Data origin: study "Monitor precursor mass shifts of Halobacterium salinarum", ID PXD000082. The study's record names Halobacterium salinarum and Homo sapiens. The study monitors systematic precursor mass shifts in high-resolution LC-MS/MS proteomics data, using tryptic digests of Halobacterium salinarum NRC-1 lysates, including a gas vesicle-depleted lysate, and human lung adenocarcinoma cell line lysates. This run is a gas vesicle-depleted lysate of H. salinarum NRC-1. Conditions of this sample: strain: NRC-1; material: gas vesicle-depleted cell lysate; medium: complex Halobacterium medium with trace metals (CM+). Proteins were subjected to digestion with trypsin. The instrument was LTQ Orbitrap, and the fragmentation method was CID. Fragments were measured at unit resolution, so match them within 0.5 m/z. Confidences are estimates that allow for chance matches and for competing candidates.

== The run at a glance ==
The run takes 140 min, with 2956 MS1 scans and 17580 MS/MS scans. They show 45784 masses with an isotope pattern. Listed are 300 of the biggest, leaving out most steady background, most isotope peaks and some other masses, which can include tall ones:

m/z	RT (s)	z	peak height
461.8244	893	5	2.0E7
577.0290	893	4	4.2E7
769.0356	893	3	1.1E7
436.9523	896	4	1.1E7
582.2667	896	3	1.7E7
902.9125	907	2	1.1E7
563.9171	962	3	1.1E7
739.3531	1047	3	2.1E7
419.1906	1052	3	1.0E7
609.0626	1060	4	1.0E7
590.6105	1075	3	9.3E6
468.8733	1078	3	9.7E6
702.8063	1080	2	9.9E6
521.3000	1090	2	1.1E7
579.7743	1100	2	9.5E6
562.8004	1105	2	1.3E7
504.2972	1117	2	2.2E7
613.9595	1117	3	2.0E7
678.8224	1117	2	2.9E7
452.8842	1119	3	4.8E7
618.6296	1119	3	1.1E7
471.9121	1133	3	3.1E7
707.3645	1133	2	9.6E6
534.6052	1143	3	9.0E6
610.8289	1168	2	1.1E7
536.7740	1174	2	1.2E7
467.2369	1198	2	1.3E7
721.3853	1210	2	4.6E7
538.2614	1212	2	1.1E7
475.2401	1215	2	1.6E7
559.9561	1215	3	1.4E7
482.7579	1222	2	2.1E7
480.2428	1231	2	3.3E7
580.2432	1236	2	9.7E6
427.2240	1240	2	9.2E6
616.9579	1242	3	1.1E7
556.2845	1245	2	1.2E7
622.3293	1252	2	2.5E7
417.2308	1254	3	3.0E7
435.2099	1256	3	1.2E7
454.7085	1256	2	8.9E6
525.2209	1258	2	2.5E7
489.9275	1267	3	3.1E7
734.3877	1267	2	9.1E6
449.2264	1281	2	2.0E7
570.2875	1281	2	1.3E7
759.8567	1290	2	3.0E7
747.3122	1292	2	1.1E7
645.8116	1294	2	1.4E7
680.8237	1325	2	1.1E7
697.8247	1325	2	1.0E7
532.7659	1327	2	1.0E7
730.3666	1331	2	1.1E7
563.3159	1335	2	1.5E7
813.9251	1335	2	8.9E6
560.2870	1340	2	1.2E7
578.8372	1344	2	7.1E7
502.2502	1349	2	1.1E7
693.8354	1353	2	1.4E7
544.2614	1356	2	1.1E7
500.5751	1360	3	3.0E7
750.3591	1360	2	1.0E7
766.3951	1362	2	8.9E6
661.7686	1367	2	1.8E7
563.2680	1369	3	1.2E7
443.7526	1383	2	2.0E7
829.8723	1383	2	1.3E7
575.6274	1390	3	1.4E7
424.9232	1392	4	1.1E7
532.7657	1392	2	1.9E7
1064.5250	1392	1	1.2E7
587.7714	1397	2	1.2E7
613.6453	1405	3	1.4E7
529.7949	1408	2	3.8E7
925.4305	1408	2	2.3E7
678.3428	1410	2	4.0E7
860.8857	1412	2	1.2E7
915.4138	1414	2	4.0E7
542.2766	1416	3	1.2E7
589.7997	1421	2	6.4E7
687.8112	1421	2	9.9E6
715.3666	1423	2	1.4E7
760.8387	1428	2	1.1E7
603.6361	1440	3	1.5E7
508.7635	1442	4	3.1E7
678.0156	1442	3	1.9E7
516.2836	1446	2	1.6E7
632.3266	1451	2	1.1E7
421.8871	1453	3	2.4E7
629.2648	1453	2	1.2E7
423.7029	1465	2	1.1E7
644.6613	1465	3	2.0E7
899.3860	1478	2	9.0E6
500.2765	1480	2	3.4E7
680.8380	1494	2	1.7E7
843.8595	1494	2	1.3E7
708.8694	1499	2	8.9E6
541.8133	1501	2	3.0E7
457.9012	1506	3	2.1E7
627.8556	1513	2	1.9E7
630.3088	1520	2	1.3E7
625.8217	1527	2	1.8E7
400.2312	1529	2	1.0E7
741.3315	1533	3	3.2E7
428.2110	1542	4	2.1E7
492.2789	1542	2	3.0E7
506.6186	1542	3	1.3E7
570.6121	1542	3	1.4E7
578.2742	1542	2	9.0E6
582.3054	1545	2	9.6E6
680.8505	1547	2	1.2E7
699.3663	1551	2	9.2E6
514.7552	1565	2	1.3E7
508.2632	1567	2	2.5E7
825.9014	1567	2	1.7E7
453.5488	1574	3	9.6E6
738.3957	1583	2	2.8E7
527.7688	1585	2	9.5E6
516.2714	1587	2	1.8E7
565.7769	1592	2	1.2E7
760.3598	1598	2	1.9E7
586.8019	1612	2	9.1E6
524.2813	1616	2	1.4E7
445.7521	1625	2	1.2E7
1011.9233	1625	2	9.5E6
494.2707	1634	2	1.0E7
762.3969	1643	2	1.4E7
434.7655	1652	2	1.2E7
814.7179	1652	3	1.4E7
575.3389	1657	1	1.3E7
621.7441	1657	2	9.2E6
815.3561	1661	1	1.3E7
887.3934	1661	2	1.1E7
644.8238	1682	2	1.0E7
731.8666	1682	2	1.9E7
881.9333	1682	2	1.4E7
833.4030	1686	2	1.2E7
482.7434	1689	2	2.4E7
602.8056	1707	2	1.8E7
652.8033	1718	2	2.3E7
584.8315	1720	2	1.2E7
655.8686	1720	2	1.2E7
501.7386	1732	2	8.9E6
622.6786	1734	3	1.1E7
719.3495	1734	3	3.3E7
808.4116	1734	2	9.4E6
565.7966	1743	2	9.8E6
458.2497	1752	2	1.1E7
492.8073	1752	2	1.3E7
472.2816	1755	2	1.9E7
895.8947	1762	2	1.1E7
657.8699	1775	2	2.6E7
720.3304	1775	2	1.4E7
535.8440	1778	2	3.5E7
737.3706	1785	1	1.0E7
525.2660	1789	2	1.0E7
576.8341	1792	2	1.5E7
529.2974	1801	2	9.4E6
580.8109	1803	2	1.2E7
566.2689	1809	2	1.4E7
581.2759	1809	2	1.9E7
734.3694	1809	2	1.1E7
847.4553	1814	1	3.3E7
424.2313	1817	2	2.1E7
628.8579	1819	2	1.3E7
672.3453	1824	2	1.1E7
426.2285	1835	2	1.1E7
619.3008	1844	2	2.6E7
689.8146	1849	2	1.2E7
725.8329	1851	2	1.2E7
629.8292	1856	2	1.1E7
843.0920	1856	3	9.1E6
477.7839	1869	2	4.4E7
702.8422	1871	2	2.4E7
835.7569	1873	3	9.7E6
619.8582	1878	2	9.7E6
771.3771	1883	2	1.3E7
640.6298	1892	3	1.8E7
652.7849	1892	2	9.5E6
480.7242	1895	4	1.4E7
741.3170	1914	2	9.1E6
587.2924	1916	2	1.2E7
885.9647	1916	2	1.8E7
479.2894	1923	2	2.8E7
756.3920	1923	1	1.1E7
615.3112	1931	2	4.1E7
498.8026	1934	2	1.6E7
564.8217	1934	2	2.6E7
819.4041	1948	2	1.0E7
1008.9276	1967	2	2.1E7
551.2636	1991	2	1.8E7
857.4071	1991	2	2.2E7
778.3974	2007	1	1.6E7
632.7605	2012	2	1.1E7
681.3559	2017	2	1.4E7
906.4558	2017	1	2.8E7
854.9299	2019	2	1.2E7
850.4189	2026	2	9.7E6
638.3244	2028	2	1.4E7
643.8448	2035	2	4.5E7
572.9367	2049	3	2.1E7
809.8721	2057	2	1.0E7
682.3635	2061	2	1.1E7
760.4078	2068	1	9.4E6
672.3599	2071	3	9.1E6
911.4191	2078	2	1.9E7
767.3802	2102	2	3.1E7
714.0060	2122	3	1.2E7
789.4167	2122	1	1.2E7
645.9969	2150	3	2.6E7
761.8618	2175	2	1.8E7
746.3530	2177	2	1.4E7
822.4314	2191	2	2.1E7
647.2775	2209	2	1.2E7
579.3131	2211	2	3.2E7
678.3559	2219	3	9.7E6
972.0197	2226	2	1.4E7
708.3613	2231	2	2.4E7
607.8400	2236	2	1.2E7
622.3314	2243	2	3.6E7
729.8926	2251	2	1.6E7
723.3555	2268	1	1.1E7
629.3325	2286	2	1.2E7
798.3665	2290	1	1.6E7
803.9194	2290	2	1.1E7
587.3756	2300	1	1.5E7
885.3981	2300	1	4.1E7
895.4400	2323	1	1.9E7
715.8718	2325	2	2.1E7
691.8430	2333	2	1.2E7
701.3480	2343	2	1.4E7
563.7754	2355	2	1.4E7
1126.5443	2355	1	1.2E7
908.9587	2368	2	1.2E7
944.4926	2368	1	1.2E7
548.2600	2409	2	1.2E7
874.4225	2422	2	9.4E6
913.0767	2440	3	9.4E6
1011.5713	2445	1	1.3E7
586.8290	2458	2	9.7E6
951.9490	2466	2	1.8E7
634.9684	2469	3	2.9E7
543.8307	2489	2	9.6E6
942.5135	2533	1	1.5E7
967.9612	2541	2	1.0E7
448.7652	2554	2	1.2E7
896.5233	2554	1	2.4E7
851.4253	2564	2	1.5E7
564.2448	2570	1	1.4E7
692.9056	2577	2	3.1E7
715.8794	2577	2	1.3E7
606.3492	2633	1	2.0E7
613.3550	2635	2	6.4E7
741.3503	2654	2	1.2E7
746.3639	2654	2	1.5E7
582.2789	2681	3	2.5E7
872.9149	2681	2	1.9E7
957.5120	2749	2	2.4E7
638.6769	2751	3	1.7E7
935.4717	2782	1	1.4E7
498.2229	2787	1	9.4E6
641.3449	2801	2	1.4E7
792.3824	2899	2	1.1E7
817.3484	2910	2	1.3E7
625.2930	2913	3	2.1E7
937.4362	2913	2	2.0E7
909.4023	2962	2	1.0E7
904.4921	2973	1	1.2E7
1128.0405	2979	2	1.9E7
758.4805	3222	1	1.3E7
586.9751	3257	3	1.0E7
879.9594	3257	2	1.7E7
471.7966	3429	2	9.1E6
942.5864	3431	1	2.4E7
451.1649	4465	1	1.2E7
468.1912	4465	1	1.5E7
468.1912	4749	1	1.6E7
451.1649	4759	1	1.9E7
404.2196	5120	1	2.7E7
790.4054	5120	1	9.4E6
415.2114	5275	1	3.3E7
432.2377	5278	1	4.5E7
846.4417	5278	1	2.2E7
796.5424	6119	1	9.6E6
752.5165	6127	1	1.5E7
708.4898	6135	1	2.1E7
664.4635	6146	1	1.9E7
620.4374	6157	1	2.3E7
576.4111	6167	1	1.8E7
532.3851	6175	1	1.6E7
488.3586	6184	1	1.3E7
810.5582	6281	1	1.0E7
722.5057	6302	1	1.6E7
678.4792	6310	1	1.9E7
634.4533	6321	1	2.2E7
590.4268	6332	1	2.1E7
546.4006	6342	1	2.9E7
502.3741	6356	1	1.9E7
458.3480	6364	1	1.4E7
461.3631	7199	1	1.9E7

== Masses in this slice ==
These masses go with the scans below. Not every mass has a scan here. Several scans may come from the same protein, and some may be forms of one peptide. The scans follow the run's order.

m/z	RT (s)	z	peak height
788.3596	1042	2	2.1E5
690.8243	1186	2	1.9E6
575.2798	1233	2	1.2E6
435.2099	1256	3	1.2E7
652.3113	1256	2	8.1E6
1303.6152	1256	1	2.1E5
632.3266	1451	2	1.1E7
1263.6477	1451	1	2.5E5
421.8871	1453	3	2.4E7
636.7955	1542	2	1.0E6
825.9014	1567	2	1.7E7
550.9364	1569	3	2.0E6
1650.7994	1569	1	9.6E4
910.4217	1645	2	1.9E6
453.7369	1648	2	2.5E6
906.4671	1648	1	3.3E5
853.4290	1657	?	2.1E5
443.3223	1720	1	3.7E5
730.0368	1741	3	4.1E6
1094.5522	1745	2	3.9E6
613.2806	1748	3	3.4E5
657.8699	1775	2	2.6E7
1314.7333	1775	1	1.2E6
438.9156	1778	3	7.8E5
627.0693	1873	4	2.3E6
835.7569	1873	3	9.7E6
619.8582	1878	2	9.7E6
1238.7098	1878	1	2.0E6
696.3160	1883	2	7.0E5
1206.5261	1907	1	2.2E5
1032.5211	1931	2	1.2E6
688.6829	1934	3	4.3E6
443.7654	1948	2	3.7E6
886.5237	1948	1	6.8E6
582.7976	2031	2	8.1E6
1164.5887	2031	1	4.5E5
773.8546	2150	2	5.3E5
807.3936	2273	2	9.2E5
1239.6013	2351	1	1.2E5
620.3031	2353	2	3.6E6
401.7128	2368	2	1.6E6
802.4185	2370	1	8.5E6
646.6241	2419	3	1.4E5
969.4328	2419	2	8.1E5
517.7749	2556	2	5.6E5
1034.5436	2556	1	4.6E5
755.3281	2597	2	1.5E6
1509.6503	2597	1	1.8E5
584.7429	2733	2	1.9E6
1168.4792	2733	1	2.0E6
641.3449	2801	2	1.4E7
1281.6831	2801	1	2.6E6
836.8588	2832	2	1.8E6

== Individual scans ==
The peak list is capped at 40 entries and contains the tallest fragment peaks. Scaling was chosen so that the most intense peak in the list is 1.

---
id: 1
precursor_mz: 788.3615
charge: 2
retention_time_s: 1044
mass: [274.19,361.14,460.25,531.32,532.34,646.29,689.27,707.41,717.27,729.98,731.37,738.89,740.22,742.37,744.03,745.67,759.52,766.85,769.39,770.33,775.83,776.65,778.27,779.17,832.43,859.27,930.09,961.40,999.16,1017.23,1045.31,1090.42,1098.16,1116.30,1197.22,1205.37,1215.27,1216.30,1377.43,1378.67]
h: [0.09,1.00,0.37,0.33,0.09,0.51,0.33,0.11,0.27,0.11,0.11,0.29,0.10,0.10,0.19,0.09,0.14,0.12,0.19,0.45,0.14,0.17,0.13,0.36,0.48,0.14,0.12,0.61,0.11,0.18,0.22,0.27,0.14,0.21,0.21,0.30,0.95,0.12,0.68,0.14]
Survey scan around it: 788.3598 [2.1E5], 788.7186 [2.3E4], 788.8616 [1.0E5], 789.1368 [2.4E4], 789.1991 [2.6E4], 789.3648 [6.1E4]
Proposed peptide: VVGDDEEDADAVSVR
Posterior probability: 99%
Source protein: Threonine--tRNA ligase (thrS, Q9HP27)
Peaks accounted for: y(2) = 274.19 | y(3) = 361.14 | y(4) = 460.25 | y(5) = 531.32 | y(5) iso1 = 532.34 | y(6) = 646.29 | y(13)(2+) = 689.27 | y(7) = 717.27 | y(14)-18(2+) = 729.98 | y(14)(2+) = 738.89 | parent-18(2+) = 779.17 | y(8) = 832.43 | b(8) = 859.27 | y(9) = 961.40 | b(10) = 1045.31 | y(10) = 1090.42 | b(11) = 1116.30 | y(11) = 1205.37 | b(12) = 1215.27 | b(12) iso1 = 1216.30 | y(13) = 1377.43

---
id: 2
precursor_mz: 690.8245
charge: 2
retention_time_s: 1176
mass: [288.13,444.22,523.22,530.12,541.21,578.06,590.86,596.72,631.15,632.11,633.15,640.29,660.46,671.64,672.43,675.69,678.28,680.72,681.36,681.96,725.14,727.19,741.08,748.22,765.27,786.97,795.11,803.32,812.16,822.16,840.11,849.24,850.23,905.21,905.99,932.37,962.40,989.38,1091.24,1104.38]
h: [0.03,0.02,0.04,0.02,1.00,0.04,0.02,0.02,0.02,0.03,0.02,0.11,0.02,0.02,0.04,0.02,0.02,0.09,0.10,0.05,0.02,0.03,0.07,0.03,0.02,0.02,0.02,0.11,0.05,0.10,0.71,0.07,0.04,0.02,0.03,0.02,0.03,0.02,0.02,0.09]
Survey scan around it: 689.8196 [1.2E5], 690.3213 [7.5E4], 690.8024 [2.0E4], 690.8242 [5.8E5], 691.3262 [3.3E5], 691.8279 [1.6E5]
Proposed peptide: YIDGEYVPPGDR
Posterior probability: 99%
Source protein: Aldehyde dehydrogenase (aldY1, Q9HMJ6)
Peaks accounted for: y(5)-18 = 523.22 | y(5) = 541.21 | b(5) = 578.06 | y(6) = 640.29 | parent-18(2+) = 681.36 | b(6) = 741.08 | y(7) = 803.32 | b(7)-18 = 822.16 | b(7) = 840.11 | y(10) = 1104.38

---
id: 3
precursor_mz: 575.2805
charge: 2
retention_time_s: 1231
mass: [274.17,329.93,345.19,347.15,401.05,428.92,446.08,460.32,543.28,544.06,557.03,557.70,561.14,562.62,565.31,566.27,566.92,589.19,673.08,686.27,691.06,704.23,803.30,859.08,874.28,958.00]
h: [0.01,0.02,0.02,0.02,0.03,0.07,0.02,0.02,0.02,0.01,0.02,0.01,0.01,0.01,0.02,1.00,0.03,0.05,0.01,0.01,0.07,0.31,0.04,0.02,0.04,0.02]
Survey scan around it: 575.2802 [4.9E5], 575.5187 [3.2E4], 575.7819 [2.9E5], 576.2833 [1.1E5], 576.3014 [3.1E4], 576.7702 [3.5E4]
Proposed peptide: QFAVDEDAVR
Posterior probability: 99%
Source protein: Large ribosomal subunit protein eL31 (rpl31e, Q9HMN0)
Peaks accounted for: y(3) = 345.19 | y(4) = 460.32 | b(5) = 561.14 | parent-18(2+) = 566.27 | y(5) = 589.19 | y(6) = 704.23 | y(7) = 803.30 | y(8) = 874.28

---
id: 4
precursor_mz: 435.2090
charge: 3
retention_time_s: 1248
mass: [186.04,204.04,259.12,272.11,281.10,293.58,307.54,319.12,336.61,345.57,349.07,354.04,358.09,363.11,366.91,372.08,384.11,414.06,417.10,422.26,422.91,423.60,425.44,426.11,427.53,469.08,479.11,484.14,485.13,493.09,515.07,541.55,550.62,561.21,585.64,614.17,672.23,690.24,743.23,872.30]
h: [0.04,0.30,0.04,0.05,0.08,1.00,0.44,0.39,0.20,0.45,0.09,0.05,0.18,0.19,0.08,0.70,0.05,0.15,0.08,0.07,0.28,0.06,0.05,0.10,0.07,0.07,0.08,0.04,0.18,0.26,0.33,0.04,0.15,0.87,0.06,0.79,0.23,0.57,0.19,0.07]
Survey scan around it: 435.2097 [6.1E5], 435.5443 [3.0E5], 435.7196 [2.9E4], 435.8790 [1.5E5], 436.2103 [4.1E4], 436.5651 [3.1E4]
Proposed peptide: THEFVEELDGK
Posterior probability: 90%
Source protein: HTH domain protein (VNG_1088C, A0A510N644)
Peaks accounted for: y(2)-18 = 186.04 | y(2) = 204.04 | y(5)-18(2+) = 272.11 | y(5)(2+) = 281.10 | b(5)(2+) = 307.54 | y(3) = 319.12 | y(6)-18(2+) = 336.61 | y(6)(2+) = 345.57 | b(6)-18(2+) = 363.11 | b(6)(2+) = 372.08 | y(4)-18 = 414.06 | b(7)-18(2+) = 427.53 | b(8)-18(2+) = 484.14 | b(8)(2+) = 493.09 | b(4) = 515.07 | b(9)(2+) = 550.62 | y(5) = 561.21 | b(5) = 614.17 | y(6)-18 = 672.23 | y(6) = 690.24 | b(6) = 743.23 | b(7) = 872.30

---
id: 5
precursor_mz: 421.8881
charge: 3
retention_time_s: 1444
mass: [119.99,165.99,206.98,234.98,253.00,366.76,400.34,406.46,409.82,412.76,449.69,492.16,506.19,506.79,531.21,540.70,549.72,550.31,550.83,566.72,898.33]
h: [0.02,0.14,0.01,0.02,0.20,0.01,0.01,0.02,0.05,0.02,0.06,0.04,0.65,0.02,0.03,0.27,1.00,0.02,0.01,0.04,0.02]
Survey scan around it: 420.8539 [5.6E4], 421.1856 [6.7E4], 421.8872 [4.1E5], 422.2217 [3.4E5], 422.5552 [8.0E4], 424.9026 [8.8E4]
Proposed peptide: IAGHPHADVISF
Posterior probability: 90%
Source protein: Aldehyde dehydrogenase (aldY1, Q9HMJ6)
Peaks accounted for: immonium F = 119.99 | y(1) = 165.99 | y(2)-18 = 234.98 | y(2) = 253.00 | b(9)(2+) = 449.69 | b(10)(2+) = 506.19 | y(10)-18(2+) = 531.21 | y(10)(2+) or b(11)-18(2+) = 540.70 | b(11)(2+) = 549.72 | y(11)-18(2+) = 566.72 | b(9) = 898.33

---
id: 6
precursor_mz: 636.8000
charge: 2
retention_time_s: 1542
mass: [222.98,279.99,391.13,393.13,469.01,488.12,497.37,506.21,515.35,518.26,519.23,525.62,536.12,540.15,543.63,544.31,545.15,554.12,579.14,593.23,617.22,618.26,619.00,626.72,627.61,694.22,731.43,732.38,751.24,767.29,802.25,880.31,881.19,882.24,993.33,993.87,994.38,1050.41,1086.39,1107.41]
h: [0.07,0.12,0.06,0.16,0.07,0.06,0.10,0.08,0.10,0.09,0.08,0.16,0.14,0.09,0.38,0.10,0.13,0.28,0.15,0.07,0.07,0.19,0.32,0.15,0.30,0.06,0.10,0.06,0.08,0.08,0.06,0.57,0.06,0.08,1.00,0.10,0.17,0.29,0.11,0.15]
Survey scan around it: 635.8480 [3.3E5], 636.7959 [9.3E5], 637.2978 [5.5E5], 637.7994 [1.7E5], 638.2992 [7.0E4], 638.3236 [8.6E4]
Proposed peptide: GPHVDSTGEIGGF
Posterior probability: 90%
Source protein: Threonine--tRNA ligase (thrS, Q9HP27)
Peaks accounted for: y(2) = 222.98 | y(3) = 279.99 | b(4) = 391.13 | y(4) = 393.13 | b(5)-18 = 488.12 | b(10)(2+) = 497.37 | b(5) = 506.21 | b(11)(2+) = 525.62 | y(6) = 579.14 | b(6) = 593.23 | parent-18(2+) = 627.61 | b(7) = 694.22 | b(8) = 751.24 | y(8) = 767.29 | b(9) = 880.31 | b(9) iso1 = 881.19 | y(9) = 882.24 | b(10) = 993.33 | b(11) = 1050.41 | b(12) = 1107.41

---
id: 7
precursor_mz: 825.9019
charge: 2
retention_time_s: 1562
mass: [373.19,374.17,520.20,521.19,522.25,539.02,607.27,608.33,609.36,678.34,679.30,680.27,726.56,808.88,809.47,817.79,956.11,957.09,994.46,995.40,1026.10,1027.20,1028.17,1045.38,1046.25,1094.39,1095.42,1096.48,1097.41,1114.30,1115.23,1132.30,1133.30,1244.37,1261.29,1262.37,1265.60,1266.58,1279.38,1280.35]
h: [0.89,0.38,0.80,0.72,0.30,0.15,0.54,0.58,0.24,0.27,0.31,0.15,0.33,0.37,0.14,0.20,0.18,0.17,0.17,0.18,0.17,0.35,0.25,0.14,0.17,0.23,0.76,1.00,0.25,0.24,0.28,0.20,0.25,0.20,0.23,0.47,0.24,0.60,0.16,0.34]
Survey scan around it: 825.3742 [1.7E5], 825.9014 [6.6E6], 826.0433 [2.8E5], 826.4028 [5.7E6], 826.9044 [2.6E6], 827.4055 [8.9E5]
Proposed peptide: EASVGITDEAASFPTR
Posterior probability: 85%
Source protein: Aldehyde dehydrogenase (aldY1, Q9HMJ6)
Peaks accounted for: y(3) = 373.19 | y(4) = 520.20 | y(5) = 607.27 | y(6) = 678.34 | y(10) = 1094.39

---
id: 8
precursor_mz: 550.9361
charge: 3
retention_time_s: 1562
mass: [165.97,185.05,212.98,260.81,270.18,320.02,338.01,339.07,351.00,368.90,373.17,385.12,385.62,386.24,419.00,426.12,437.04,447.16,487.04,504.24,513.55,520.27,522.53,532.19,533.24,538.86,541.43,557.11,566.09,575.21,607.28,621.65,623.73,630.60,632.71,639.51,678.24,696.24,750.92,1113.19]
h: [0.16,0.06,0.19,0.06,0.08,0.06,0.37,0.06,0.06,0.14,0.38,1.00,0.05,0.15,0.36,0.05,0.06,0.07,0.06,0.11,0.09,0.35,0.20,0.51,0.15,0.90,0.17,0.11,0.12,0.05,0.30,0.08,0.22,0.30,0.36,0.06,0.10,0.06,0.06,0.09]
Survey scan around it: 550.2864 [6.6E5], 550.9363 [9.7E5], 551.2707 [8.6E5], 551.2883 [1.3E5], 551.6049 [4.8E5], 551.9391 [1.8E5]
Same neutral mass as scan 7, at another charge and at about the same time. Recurring here: that scan's y(3), y(4), y(5) and y(6).
Proposed peptide: EASVGITDEAASFPTR
Posterior probability: 90%
Source protein: Aldehyde dehydrogenase (aldY1, Q9HMJ6)
Peaks accounted for: y(4)(2+) = 260.81 | y(3) = 373.17 | b(5)-18 = 426.12 | b(10)(2+) = 487.04 | b(11)-18(2+) = 513.55 | y(4) = 520.27 | b(11)(2+) = 522.53 | y(10)-18(2+) = 538.86 | b(6) or b(12)-18(2+) = 557.11 | b(12)(2+) = 566.09 | y(5) = 607.28 | y(12)-18(2+) = 623.73 | y(12)(2+) = 632.71 | y(6) = 678.24

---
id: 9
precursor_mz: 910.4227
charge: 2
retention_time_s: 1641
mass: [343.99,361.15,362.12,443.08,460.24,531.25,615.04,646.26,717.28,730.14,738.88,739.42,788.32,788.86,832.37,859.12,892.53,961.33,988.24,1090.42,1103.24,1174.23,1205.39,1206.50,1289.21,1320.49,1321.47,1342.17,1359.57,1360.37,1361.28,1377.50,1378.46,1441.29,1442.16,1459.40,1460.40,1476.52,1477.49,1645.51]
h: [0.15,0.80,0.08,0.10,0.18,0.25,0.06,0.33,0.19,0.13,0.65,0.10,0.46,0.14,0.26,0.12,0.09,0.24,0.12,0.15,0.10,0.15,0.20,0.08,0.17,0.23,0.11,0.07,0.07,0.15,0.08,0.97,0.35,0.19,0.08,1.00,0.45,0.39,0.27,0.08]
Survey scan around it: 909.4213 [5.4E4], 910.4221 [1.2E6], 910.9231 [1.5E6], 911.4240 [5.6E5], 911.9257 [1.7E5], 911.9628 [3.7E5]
Relative to scan 1, this peptide measures about 244.12 Da heavier. Recurring here: scan 1's y(6), y(7), y(8), y(9), y(10), y(11), y(13) and y(14)(2+). Moved by the same mass: that scan's b(8) to 1103.24 (b(10) here), b(11) to 1360.37 (b(13) here), b(12) to 1459.40 (b(14) here).
Proposed peptide: MLVVGDDEEDADAVSVR
Posterior probability: 99%
Source protein: Threonine--tRNA ligase (thrS, Q9HP27)
Peaks accounted for: b(3) or y(3)-17 = 343.99 | y(3) = 361.15 | y(3) iso1 = 362.12 | b(4) = 443.08 | y(4) = 460.24 | y(5) = 531.25 | b(6) = 615.04 | y(6) = 646.26 | y(7) = 717.28 | b(7) = 730.14 | y(14)(2+) = 738.88 | y(15)(2+) = 788.32 | y(8) = 832.37 | y(9) = 961.33 | b(9) = 988.24 | y(10) = 1090.42 | b(10) = 1103.24 | y(11) = 1205.39 | y(11) iso1 = 1206.50 | y(12) = 1320.49 | y(12) iso1 = 1321.47 | y(13)-18 = 1359.57 | b(13) = 1360.37 | b(13) iso1 = 1361.28 | y(13) = 1377.50 | y(13) iso1 = 1378.46 | b(14) = 1459.40 | b(14) iso1 = 1460.40 | y(14) = 1476.52 | y(14) iso1 = 1477.49 | b(16) = 1645.51

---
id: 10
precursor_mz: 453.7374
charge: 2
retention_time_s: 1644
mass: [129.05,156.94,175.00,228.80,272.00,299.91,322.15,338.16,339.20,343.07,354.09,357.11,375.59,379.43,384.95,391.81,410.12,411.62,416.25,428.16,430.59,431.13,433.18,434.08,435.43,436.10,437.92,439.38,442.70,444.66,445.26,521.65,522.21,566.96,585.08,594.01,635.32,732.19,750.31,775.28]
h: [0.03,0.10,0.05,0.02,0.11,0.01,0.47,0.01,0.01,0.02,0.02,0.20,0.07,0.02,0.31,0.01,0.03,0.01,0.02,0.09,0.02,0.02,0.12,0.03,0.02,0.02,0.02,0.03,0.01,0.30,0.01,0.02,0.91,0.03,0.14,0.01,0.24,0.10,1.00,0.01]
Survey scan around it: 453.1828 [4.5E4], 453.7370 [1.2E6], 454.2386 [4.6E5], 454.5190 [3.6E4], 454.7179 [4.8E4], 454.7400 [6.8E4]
Proposed peptide: GVDLAEFR
Posterior probability: 99%
Source protein: Threonine--tRNA ligase (thrS, Q9HP27)
Peaks accounted for: a(2) = 129.05 | b(2) = 156.94 | y(1) = 175.00 | b(3) = 272.00 | y(2) = 322.15 | a(4) = 357.11 | y(6)(2+) = 375.59 | b(4) = 384.95 | a(5) = 428.16 | y(3)-18 = 433.18 | parent-18(2+) = 444.66 | y(4) = 522.21 | b(6) = 585.08 | y(5) = 635.32 | b(7) = 732.19 | y(6) = 750.31

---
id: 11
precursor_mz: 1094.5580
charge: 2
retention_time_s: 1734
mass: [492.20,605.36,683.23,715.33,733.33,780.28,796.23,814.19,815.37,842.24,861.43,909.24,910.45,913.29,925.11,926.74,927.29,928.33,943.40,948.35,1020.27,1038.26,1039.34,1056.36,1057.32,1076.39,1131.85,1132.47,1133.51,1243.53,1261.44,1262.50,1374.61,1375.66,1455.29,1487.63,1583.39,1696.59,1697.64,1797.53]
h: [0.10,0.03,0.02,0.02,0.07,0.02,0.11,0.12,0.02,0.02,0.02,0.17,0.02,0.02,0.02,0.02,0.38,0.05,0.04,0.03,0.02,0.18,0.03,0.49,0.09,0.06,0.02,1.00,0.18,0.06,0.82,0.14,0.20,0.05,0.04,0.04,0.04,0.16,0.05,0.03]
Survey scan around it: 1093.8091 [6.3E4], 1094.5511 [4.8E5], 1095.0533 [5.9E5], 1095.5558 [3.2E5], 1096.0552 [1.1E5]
Proposed peptide: VLEEETLIEPSSQGAITTDR
Posterior probability: 99%
Source protein: HTH domain protein (VNG_1088C, A0A510N644)
Peaks accounted for: y(4) = 492.20 | y(5) = 605.36 | b(6)-18 = 683.23 | y(7)-18 = 715.33 | y(7) = 733.33 | b(7)-18 = 796.23 | b(7) = 814.19 | b(7) iso1 = 815.37 | y(8) = 861.43 | b(8)-18 = 909.24 | b(8) = 927.29 | b(8) iso1 = 928.33 | y(9) = 948.35 | b(9)-18 = 1038.26 | b(9)-18 iso1 = 1039.34 | b(9) = 1056.36 | b(9) iso1 = 1057.32 | y(11) = 1132.47 | y(11) iso1 = 1133.51 | y(12)-18 = 1243.53 | y(12) = 1261.44 | y(12) iso1 = 1262.50 | y(13) = 1374.61 | y(13) iso1 = 1375.66 | y(14) = 1487.63 | b(15) = 1583.39 | b(16) = 1696.59 | b(16) iso1 = 1697.64 | b(17) = 1797.53

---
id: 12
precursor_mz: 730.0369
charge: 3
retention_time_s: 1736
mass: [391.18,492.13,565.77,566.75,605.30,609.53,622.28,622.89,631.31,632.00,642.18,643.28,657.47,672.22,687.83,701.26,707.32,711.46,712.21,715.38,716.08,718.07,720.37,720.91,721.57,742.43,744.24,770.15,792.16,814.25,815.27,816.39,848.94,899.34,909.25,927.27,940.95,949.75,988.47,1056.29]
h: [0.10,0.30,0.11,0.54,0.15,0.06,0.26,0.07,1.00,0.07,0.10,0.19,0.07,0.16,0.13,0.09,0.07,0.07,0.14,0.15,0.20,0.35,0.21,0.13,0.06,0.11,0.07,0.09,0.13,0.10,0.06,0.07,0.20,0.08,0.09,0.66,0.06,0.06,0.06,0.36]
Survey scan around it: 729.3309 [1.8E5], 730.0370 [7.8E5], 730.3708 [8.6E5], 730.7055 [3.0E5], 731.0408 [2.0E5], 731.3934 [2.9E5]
Same neutral mass as scan 11, in a different charge state and at about the same time. Shared peaks include that scan's b(7), b(8), b(9), y(4) and y(5).
Proposed peptide: VLEEETLIEPSSQGAITTDR
Posterior probability: 90%
Source protein: HTH domain protein (VNG_1088C, A0A510N644)
Peaks accounted for: y(3) = 391.18 | y(4) = 492.13 | y(11)(2+) = 566.75 | y(5) = 605.30 | y(12)-18(2+) = 622.28 | y(12)(2+) = 631.31 | y(13)(2+) = 687.83 | b(6) = 701.26 | y(14)(2+) = 744.24 | b(15)(2+) = 792.16 | b(7) = 814.25 | b(7) iso1 = 815.27 | b(16)(2+) = 848.94 | b(17)(2+) or a(8) = 899.34 | b(8)-18 = 909.25 | b(8) = 927.27 | b(18)-18(2+) = 940.95 | b(18)(2+) = 949.75 | y(18)(2+) = 988.47 | b(9) = 1056.29

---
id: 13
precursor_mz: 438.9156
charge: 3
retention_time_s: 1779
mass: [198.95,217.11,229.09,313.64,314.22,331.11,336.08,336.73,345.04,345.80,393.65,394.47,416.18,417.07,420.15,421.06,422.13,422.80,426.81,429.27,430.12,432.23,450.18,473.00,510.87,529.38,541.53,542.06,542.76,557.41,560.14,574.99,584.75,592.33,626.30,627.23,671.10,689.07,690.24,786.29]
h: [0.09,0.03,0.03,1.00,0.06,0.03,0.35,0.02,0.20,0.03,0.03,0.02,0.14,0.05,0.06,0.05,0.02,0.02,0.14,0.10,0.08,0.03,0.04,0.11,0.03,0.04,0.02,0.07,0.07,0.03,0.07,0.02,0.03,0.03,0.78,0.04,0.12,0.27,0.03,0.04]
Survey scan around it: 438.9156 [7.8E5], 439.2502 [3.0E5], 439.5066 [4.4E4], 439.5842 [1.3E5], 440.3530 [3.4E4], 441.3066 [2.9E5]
Proposed peptide: MVIESEPIGIVK
Posterior probability: 99%
Source protein: HTH domain protein (VNG_1088C, A0A510N644)
Peaks accounted for: y(2)-17 = 229.09 | y(6)(2+) = 313.64 | b(6)-18(2+) = 336.08 | b(6)(2+) = 345.04 | b(7)(2+) = 393.65 | y(4) = 416.18 | y(4) iso1 = 417.07 | b(8)(2+) = 450.18 | b(4) = 473.00 | y(5) = 529.38 | y(10)(2+) = 542.76 | b(5) = 560.14 | b(11)(2+) = 584.75 | y(11)(2+) = 592.33 | y(6) = 626.30 | y(6) iso1 = 627.23 | b(6) = 689.07 | b(6) iso1 = 690.24 | b(7) = 786.29

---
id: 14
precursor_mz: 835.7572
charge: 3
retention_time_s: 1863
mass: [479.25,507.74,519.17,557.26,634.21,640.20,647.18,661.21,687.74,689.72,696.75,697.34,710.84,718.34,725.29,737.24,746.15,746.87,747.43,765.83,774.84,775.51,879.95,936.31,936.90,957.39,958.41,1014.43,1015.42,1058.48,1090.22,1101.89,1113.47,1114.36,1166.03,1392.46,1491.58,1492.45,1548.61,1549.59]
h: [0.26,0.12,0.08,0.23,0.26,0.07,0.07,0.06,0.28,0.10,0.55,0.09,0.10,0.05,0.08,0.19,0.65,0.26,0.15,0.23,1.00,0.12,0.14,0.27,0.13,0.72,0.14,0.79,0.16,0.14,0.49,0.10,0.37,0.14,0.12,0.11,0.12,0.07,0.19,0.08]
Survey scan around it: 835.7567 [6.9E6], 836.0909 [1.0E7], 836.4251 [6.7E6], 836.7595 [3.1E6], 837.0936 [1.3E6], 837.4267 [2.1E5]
Proposed peptide: AAALPTGTAHDADTVVGPIIDESQR
Posterior probability: 90%
Source protein: Aldehyde dehydrogenase (aldY1, Q9HMJ6)
Peaks accounted for: y(8)(2+) = 479.25 | y(9)(2+) = 507.74 | y(4) = 519.17 | y(10)(2+) = 557.26 | y(5) = 634.21 | b(14)(2+) = 647.18 | y(19)(3+) = 661.21 | b(15)-18(2+) = 687.74 | b(15)(2+) = 696.75 | b(16)-18(2+) or b(9)-17 = 737.24 | b(16)(2+) = 746.15 | y(6) = 747.43 | b(17)-18(2+) = 765.83 | b(17)(2+) = 774.84 | b(19)(2+) = 879.95 | b(20)(2+) = 936.31 | y(8) = 957.39 | y(8) iso1 = 958.41 | y(9) = 1014.43 | y(9) iso1 = 1015.42 | b(22)(2+) = 1058.48 | y(21)(2+) = 1090.22 | b(23)(2+) = 1101.89 | y(10) = 1113.47 | y(10) iso1 = 1114.36 | b(24)(2+) = 1166.03 | b(15) = 1392.46 | b(16) = 1491.58 | b(16) iso1 = 1492.45 | b(17) = 1548.61 | b(17) iso1 = 1549.59

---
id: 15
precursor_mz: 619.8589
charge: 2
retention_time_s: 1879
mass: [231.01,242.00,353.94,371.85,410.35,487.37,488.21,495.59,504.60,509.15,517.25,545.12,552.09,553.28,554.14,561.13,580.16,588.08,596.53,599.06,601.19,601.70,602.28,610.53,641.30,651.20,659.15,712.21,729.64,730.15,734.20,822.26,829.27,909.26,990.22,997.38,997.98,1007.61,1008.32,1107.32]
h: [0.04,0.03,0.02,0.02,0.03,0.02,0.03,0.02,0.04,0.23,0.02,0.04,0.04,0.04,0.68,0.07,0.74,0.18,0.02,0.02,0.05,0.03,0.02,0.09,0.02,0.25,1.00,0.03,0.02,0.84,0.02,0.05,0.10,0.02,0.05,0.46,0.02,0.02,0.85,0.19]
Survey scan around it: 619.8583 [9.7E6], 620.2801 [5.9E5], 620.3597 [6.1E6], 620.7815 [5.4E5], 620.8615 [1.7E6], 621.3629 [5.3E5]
Proposed peptide: AVAPAVAAGNSVVL
Posterior probability: 99%
Source protein: Aldehyde dehydrogenase (aldY1, Q9HMJ6)
Peaks accounted for: y(2) = 231.01 | b(3) = 242.00 | b(6) = 509.15 | a(7) = 552.09 | b(7) = 580.16 | y(6) = 588.08 | parent-18(2+) = 610.53 | b(8) = 651.20 | y(7) = 659.15 | y(8)-18 = 712.21 | y(8) = 730.15 | b(10) = 822.26 | y(9) = 829.27 | b(11) = 909.26 | b(12)-18 = 990.22 | y(11) = 997.38 | b(12) = 1008.32 | b(13) = 1107.32

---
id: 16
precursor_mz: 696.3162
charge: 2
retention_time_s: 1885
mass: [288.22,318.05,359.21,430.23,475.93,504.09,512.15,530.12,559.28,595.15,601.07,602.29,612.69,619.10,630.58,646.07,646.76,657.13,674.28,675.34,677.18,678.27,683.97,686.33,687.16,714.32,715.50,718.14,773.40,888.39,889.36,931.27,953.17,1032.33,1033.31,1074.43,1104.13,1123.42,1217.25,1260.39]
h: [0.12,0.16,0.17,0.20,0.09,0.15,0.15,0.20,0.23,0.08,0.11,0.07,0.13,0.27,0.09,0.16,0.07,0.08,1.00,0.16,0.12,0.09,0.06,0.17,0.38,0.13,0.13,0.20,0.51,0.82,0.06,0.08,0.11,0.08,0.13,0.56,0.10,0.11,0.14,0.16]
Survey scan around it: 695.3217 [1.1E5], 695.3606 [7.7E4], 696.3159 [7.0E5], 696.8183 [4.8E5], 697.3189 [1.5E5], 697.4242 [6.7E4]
Proposed peptide: MGEWDVDEAALR
Posterior probability: 99%
Source protein: Probable deoxyhypusine synthase (dys, Q9HPX2)
Peaks accounted for: y(2) = 288.22 | b(3) = 318.05 | y(3) = 359.21 | y(4) = 430.23 | b(4) = 504.09 | y(5) = 559.28 | b(5)-18 = 601.07 | b(5) = 619.10 | y(6)-17 = 657.13 | y(6) = 674.28 | y(6) iso1 = 675.34 | parent-18(2+) = 687.16 | b(6) = 718.14 | y(7) = 773.40 | y(8) = 888.39 | y(8) iso1 = 889.36 | b(9) = 1033.31 | y(9) = 1074.43 | y(11) = 1260.39

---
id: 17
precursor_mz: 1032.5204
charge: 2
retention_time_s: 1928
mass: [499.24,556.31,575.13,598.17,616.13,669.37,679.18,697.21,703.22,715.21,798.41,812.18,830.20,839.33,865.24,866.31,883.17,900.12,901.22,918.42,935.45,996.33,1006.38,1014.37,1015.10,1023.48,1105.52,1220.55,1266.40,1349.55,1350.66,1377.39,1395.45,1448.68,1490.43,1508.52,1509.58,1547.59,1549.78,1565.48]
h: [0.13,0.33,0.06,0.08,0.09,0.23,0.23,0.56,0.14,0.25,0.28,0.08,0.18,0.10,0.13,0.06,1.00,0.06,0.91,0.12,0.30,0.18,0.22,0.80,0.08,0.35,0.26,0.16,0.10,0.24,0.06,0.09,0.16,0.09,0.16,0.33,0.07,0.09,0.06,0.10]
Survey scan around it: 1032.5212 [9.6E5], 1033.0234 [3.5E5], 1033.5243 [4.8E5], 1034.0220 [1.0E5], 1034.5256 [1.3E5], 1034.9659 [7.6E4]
Proposed peptide: EVASGATVEDVAHEIGPGLGR
Posterior probability: 99%
Source protein: Threonine--tRNA ligase (thrS, Q9HP27)
Peaks accounted for: y(5) = 499.24 | y(6) = 556.31 | b(7)-18 = 598.17 | b(7) = 616.13 | y(7) = 669.37 | b(8)-18 = 697.21 | b(8) = 715.21 | y(8) = 798.41 | y(17)(2+) = 839.33 | y(18)(2+) = 883.17 | y(9)-17 or y(19)(2+) = 918.42 | y(9) = 935.45 | y(10) = 1006.38 | parent-18(2+) = 1023.48 | y(11) = 1105.52 | y(12) = 1220.55 | b(13) = 1266.40 | y(13) = 1349.55 | y(13) iso1 = 1350.66 | b(14) = 1395.45 | y(14) = 1448.68 | b(15) = 1508.52 | b(15) iso1 = 1509.58 | b(16)-18 = 1547.59 | y(15) = 1549.78

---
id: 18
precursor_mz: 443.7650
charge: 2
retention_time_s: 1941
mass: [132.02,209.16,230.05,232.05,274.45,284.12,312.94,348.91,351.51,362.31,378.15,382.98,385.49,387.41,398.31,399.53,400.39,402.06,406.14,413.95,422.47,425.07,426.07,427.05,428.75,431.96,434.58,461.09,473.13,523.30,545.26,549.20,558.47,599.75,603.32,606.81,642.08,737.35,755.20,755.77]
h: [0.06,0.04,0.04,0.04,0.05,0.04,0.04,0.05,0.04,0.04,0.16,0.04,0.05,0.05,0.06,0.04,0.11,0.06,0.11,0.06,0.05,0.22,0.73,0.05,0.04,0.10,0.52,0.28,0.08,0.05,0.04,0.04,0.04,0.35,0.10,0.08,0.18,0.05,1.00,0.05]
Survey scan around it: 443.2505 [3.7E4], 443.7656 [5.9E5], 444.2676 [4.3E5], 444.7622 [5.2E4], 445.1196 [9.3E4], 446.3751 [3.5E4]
Proposed peptide: IVAAASEIL
Posterior probability: 90%
Source protein: Aldehyde dehydrogenase (aldY1, Q9HMJ6)
Peaks accounted for: y(1) = 132.02 | b(3) = 284.12 | b(5) = 426.07 | b(5) iso1 = 427.05 | parent-18(2+) = 434.58 | y(4) = 461.09 | y(6) = 603.32 | b(7) = 642.08 | b(8)-18 = 737.35 | b(8) = 755.20

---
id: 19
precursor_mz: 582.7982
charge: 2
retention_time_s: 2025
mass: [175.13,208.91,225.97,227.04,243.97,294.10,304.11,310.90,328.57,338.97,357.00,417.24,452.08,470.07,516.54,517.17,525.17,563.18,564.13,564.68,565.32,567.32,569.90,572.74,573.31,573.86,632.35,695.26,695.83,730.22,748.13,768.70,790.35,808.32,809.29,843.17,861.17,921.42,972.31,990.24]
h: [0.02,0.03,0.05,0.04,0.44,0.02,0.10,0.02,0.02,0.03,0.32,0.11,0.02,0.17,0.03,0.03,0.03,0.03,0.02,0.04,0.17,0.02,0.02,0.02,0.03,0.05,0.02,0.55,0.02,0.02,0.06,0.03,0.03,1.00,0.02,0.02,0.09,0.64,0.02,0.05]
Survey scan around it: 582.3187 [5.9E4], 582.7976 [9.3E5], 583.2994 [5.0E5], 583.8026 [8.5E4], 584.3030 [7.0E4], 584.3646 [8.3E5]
Proposed peptide: DQILDYIER
Posterior probability: 99%
Source protein: Aldehyde dehydrogenase (aldY1, Q9HMJ6)
Peaks accounted for: y(1) = 175.13 | b(2)-18 = 225.97 | b(2) = 243.97 | y(2) = 304.11 | b(3)-18 = 338.97 | b(3) = 357.00 | y(3) = 417.24 | b(4) = 470.07 | y(8)(2+) = 525.17 | y(4)-17 = 563.18 | b(5)-18 = 567.32 | parent-18(2+) = 573.86 | y(5) = 695.26 | b(6)-18 = 730.22 | b(6) = 748.13 | y(6)-18 = 790.35 | y(6) = 808.32 | y(6) iso1 = 809.29 | b(7)-18 = 843.17 | b(7) = 861.17 | y(7) = 921.42 | b(8)-18 = 972.31 | b(8) = 990.24

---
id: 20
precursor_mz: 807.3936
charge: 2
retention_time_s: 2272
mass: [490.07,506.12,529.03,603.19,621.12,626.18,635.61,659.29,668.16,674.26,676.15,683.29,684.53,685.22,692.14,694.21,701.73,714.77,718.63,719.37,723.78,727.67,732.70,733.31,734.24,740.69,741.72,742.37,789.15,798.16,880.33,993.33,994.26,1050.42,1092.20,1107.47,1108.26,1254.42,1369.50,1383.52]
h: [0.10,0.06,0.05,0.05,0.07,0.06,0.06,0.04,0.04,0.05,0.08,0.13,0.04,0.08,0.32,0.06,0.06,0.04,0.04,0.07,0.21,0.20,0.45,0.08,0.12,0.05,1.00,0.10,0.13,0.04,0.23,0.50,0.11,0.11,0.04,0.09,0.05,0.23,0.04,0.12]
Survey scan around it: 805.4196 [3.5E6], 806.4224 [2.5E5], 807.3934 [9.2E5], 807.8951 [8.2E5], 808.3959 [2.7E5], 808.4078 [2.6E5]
Compared with scan 6, the neutral mass is about 341.19 Da heavier. Recurring here: scan 6's b(5), b(7), b(9), b(10), b(11) and b(12). Moved by the same mass: scan 6's y(3) to 621.12 (y(6) here), y(4) to 734.24 (y(7) here).
Proposed peptide: GPHVDSTGEIGGFEVL
Posterior probability: 99%
Source protein: Threonine--tRNA ligase (thrS, Q9HP27)
Peaks accounted for: b(5) = 506.12 | y(6)-18 = 603.19 | y(6) = 621.12 | b(7)-18 = 676.15 | b(14)-18(2+) = 683.29 | b(14)(2+) = 692.14 | b(7) = 694.21 | b(15)-18(2+) = 732.70 | b(8)-18 = 733.31 | y(7) = 734.24 | b(15)(2+) = 741.72 | b(9) = 880.33 | b(10) = 993.33 | b(10) iso1 = 994.26 | b(11) = 1050.42 | b(12) = 1107.47 | b(13) = 1254.42 | b(14) = 1383.52

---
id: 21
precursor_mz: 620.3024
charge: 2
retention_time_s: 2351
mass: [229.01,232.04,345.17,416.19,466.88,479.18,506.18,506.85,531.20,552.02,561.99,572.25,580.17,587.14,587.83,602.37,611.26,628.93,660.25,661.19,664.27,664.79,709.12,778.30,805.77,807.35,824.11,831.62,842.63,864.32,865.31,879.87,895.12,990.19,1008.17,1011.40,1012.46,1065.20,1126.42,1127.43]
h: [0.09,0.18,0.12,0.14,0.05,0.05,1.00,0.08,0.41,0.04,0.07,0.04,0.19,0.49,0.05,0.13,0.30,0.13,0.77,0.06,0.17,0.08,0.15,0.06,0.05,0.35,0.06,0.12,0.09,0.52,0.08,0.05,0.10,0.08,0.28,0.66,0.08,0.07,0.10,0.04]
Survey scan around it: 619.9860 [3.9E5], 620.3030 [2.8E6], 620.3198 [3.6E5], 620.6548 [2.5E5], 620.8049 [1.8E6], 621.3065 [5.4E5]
Proposed peptide: IDFGFEDALGR
Posterior probability: 99%
Source protein: Threonine--tRNA ligase (thrS, Q9HP27)
Peaks accounted for: b(2) = 229.01 | y(2) = 232.04 | y(3) = 345.17 | y(4) = 416.19 | y(9)(2+) = 506.18 | y(5) = 531.20 | b(5) = 580.17 | parent-18(2+) = 611.26 | y(6) = 660.25 | y(6) iso1 = 661.19 | b(6) = 709.12 | y(7) = 807.35 | b(7) = 824.11 | y(8) = 864.32 | y(8) iso1 = 865.31 | y(9) = 1011.40 | y(9) iso1 = 1012.46 | y(10) = 1126.42 | y(10) iso1 = 1127.43

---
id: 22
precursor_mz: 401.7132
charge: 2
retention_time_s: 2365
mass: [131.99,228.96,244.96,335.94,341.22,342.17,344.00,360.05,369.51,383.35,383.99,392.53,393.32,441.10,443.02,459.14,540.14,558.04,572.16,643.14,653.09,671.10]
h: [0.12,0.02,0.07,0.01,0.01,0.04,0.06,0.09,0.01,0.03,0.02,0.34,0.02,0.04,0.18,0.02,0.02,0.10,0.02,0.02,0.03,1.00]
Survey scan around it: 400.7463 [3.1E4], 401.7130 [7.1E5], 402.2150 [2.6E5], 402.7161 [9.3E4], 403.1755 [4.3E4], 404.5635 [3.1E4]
Proposed peptide: DEVVDLL
Posterior probability: 98%
Source protein: Aldehyde dehydrogenase (aldY1, Q9HMJ6)
Peaks accounted for: y(1) = 131.99 | y(3)-18 = 342.17 | b(3) = 344.00 | y(3) = 360.05 | parent-18(2+) = 392.53 | y(4)-18 = 441.10 | b(4) = 443.02 | b(5) = 558.04 | a(6) = 643.14 | b(6)-18 = 653.09 | b(6) = 671.10

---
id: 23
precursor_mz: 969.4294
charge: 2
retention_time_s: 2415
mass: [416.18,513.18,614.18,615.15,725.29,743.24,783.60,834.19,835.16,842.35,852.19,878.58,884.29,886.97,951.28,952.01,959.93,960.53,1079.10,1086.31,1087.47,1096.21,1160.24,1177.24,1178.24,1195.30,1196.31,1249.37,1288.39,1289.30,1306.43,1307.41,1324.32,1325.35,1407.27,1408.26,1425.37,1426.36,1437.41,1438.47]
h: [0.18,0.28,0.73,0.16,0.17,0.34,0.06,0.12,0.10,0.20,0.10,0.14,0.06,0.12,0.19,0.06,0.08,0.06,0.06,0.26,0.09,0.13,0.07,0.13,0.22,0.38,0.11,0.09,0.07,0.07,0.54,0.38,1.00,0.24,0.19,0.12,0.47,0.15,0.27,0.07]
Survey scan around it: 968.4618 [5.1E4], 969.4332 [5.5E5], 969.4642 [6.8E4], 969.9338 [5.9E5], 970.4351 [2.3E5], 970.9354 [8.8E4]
Proposed peptide: GLNSEMGYDEVETPHLF
Posterior probability: 99%
Source protein: Threonine--tRNA ligase (thrS, Q9HP27)
Peaks accounted for: y(3) = 416.18 | y(4) = 513.18 | y(5) = 614.18 | y(6)-18 = 725.29 | y(6) = 743.24 | y(13)(2+) = 783.60 | b(8)-18 = 834.19 | y(7) = 842.35 | b(8) = 852.19 | y(15)(2+) = 884.29 | b(16)(2+) = 886.97 | parent-18(2+) = 960.53 | b(10)-17 = 1079.10 | y(9) = 1086.31 | y(9) iso1 = 1087.47 | b(10) = 1096.21 | b(11)-18 = 1177.24 | b(11)-17 = 1178.24 | b(11) = 1195.30 | b(11) iso1 = 1196.31 | y(10) = 1249.37 | y(11)-18 = 1288.39 | y(11)-18 iso1 = 1289.30 | y(11) = 1306.43 | y(11) iso1 = 1307.41 | b(12) = 1324.32 | b(12) iso1 = 1325.35 | b(13) = 1425.37 | b(13) iso1 = 1426.36 | y(12) = 1437.41 | y(12) iso1 = 1438.47

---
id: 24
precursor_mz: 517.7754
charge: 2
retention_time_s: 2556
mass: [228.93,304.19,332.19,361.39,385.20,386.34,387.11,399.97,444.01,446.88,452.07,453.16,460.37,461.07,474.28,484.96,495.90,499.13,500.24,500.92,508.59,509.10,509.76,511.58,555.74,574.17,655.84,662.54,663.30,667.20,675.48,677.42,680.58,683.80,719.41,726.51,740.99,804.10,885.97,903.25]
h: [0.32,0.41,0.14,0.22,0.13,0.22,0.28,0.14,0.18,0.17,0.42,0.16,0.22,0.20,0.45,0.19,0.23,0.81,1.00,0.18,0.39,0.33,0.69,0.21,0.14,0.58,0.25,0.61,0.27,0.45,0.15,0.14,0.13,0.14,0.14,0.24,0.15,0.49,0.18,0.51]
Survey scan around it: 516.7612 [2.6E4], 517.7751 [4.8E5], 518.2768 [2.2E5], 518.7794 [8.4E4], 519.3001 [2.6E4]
Proposed peptide: LMDTITEVL
Posterior probability: 95%
Source protein: Threonine--tRNA ligase (thrS, Q9HP27)
Peaks accounted for: y(4) or b(4) = 461.07 | parent-18(2+) = 508.59 | y(5) = 574.17 | b(7) = 804.10 | b(8) = 903.25

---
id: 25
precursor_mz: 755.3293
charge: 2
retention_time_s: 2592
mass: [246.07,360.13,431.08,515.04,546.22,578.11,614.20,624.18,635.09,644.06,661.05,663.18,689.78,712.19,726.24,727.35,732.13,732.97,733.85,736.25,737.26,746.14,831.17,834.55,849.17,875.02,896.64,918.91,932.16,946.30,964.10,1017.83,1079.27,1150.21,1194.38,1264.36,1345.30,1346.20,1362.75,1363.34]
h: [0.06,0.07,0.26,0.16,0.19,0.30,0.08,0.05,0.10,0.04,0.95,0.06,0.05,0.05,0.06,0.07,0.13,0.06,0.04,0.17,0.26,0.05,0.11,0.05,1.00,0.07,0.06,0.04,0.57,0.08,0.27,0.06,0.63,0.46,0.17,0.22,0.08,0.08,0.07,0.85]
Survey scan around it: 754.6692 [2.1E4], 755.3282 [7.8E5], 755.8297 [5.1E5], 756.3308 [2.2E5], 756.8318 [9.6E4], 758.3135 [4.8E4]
Proposed peptide: SDLDFGDVDWNVQ
Posterior probability: 99%
Source protein: Aldehyde dehydrogenase (aldY1, Q9HMJ6)
Peaks accounted for: y(2) = 246.07 | y(3) = 360.13 | b(4) = 431.08 | y(4) = 546.22 | b(5) = 578.11 | b(6) = 635.09 | y(5)-17 = 644.06 | y(5) = 661.05 | b(7)-18 = 732.13 | b(7)-18 iso1 = 732.97 | parent-18(2+) = 746.14 | b(8)-18 = 831.17 | b(8) = 849.17 | y(7) = 875.02 | y(8) = 932.16 | b(9)-18 = 946.30 | b(9) = 964.10 | y(9) = 1079.27 | b(10) = 1150.21 | y(10) = 1194.38 | b(11) = 1264.36 | b(12)-18 = 1345.30 | b(12)-17 = 1346.20 | b(12) = 1363.34

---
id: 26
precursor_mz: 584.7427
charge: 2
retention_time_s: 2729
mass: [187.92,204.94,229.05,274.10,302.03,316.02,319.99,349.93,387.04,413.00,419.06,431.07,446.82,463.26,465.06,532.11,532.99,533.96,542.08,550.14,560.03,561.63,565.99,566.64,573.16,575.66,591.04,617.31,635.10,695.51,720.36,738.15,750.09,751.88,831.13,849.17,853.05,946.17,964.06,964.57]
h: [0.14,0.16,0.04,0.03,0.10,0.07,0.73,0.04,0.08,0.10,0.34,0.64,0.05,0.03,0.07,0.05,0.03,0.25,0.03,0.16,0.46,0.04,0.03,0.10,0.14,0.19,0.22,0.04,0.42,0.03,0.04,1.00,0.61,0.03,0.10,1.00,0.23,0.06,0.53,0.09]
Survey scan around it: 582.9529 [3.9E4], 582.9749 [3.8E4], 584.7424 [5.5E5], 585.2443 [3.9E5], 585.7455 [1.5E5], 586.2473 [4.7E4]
Compared with scan 25, this peptide measures about 341.17 Da lighter. Shared peaks include scan 25's b(4), b(6) and b(8). Moved by the same mass: scan 25's y(4) to 204.94 (y(1) here), y(5) to 319.99 (y(2) here), y(7) to 533.96 (y(4) here), y(8) to 591.04 (y(5) here), y(9) to 738.15 (y(6) here).
Proposed peptide: SDLDFGDVDW
Posterior probability: 99%
Source protein: Aldehyde dehydrogenase (aldY1, Q9HMJ6)
Peaks accounted for: y(1)-17 = 187.92 | y(1) = 204.94 | y(2)-18 = 302.03 | b(3) = 316.02 | y(2) = 319.99 | b(4)-18 = 413.00 | y(3) = 419.06 | b(4) = 431.07 | y(4) = 533.96 | a(5) = 550.14 | b(5)-18 = 560.03 | y(5)-18 = 573.16 | parent-18(2+) = 575.66 | y(5) = 591.04 | b(6) = 635.10 | y(6) = 738.15 | b(7) = 750.09 | b(8)-18 = 831.13 | b(8) = 849.17 | y(7) = 853.05 | b(9)-18 = 946.17

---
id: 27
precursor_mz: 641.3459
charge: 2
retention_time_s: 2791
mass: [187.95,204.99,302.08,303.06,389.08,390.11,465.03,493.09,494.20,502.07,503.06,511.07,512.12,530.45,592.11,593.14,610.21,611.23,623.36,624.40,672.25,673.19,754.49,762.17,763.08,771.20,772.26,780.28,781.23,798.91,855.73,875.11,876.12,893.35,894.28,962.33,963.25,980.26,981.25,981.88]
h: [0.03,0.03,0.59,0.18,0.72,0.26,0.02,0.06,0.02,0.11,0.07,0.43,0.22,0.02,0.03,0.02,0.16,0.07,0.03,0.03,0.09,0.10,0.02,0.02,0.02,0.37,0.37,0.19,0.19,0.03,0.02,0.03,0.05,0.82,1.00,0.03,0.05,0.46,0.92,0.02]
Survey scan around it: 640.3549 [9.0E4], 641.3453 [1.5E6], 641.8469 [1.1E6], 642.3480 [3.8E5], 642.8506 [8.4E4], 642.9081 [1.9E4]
Proposed peptide: EPQGVVGIISPW
Posterior probability: 99%
Source protein: Aldehyde dehydrogenase (aldY1, Q9HMJ6)
Peaks accounted for: y(1)-17 = 187.95 | y(1) = 204.99 | y(2) = 302.08 | y(3) = 389.08 | y(3) iso1 = 390.11 | b(5)-18 = 493.09 | y(4) = 502.07 | b(5) = 511.07 | b(6)-18 = 592.11 | b(6) = 610.21 | b(6) iso1 = 611.23 | y(6) = 672.25 | y(7) = 771.20 | b(8) = 780.28 | b(9) = 893.35 | b(10)-18 = 962.33 | b(10)-17 = 963.25 | b(10) = 980.26

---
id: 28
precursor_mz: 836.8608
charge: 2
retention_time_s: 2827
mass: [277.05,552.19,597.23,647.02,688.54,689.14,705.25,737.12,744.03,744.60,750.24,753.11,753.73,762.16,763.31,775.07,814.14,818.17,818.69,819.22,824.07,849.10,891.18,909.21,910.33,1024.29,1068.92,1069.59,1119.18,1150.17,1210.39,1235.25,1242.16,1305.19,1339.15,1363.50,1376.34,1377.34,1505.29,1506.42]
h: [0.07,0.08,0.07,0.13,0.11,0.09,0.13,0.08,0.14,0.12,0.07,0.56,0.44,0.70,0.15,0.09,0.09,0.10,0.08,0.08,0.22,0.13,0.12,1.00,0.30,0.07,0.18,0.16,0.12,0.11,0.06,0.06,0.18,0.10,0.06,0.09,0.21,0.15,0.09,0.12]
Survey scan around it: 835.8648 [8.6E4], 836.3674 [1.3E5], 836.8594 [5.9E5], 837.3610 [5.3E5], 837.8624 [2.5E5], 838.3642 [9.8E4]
Relative to scan 25, the neutral mass is about 163.06 Da heavier. The peaks in common include that scan's b(8), b(10) and b(12). Shifted by that mass: scan 25's y(5) to 824.07 (y(6) here), y(9) to 1242.16 (y(10) here).
Proposed peptide: SDLDFGDVDWNVQY
Posterior probability: 50%
Source protein: Aldehyde dehydrogenase (aldY1, Q9HMJ6), if the peptide is right
Peaks accounted for: b(7) = 750.24 | y(6) = 824.07 | b(8) = 849.10 | b(10) = 1150.17 | y(10) = 1242.16 | y(11)-18 = 1339.15 | b(12) = 1363.50

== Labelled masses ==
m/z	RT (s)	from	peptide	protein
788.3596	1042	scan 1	VVGDDEEDADAVSVR	thrS
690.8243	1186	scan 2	YIDGEYVPPGDR	aldY1
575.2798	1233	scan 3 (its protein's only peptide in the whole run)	QFAVDEDAVR	rpl31e (rests on one peptide)
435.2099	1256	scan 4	THEFVEELDGK	HTH domain protein (A0A510N644)
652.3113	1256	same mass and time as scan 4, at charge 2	THEFVEELDGK	HTH domain protein (A0A510N644)
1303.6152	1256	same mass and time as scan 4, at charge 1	THEFVEELDGK	HTH domain protein (A0A510N644)
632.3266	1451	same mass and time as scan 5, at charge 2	IAGHPHADVISF	aldY1
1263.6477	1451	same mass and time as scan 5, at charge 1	IAGHPHADVISF	aldY1
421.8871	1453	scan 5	IAGHPHADVISF	aldY1
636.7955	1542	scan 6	GPHVDSTGEIGGF	thrS
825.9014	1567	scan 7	EASVGITDEAASFPTR	aldY1
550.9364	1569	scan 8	EASVGITDEAASFPTR	aldY1
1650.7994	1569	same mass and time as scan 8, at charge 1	EASVGITDEAASFPTR	aldY1
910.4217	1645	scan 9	MLVVGDDEEDADAVSVR	thrS
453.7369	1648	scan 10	GVDLAEFR	thrS
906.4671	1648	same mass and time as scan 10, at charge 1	GVDLAEFR	thrS
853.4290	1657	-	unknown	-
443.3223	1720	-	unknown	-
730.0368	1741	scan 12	VLEEETLIEPSSQGAITTDR	HTH domain protein (A0A510N644)
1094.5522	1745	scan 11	VLEEETLIEPSSQGAITTDR	HTH domain protein (A0A510N644)
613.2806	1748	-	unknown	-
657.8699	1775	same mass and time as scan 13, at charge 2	MVIESEPIGIVK	HTH domain protein (A0A510N644)
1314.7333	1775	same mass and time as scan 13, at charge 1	MVIESEPIGIVK	HTH domain protein (A0A510N644)
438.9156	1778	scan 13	MVIESEPIGIVK	HTH domain protein (A0A510N644)
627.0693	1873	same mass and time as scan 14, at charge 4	AAALPTGTAHDADTVVGPIIDESQR	aldY1
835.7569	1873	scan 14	AAALPTGTAHDADTVVGPIIDESQR	aldY1
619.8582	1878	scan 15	AVAPAVAAGNSVVL	aldY1
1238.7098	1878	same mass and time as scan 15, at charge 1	AVAPAVAAGNSVVL	aldY1
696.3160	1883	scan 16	MGEWDVDEAALR	dys
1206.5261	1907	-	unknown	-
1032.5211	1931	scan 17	EVASGATVEDVAHEIGPGLGR	thrS
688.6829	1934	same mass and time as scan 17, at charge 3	EVASGATVEDVAHEIGPGLGR	thrS
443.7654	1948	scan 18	IVAAASEIL	aldY1
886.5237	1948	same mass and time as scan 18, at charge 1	IVAAASEIL	aldY1
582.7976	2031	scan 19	DQILDYIER	aldY1
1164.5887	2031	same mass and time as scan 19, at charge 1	DQILDYIER	aldY1
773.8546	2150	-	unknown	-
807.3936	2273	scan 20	GPHVDSTGEIGGFEVL	thrS
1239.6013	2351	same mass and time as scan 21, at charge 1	IDFGFEDALGR	thrS
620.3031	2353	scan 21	IDFGFEDALGR	thrS
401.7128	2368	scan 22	DEVVDLL	aldY1
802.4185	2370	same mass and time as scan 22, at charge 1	DEVVDLL	aldY1
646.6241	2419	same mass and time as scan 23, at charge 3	GLNSEMGYDEVETPHLF	thrS
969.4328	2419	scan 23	GLNSEMGYDEVETPHLF	thrS
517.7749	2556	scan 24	LMDTITEVL	thrS
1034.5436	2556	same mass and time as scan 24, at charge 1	LMDTITEVL	thrS
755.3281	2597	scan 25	SDLDFGDVDWNVQ	aldY1
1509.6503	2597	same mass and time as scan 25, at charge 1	SDLDFGDVDWNVQ	aldY1
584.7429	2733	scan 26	SDLDFGDVDW	aldY1
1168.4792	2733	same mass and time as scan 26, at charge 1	SDLDFGDVDW	aldY1
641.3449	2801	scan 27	EPQGVVGIISPW	aldY1
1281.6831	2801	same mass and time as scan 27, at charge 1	EPQGVVGIISPW	aldY1
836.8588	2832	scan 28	SDLDFGDVDWNVQY (uncertain)	aldY1, if the peptide is right

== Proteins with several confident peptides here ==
- Scans 1, 6, 9, 10, 17, 20, 21, 23 and 24: 9 peptides of Threonine--tRNA ligase (thrS, Q9HP27). These scans cover residues 15-35, 183-198, 283-299, 400-408, 465-475, 590-606 and 615-622 of its 640 residues.
- Scans 2, 5, 7, 8, 14, 15, 18, 19, 22, 25, 26 and 27: 11 peptides of Aldehyde dehydrogenase (aldY1, Q9HMJ6). These scans cover residues 2-26, 76-84, 89-95, 111-126, 146-157, 167-180, 222-233 and 315-348 of its 489 residues. Scan 28 may belong here too.
- Scans 4, 11, 12 and 13: 3 peptides of HTH domain protein (VNG_1088C, A0A510N644). These scans cover residues 21-32 and 50-80 of its 100 residues.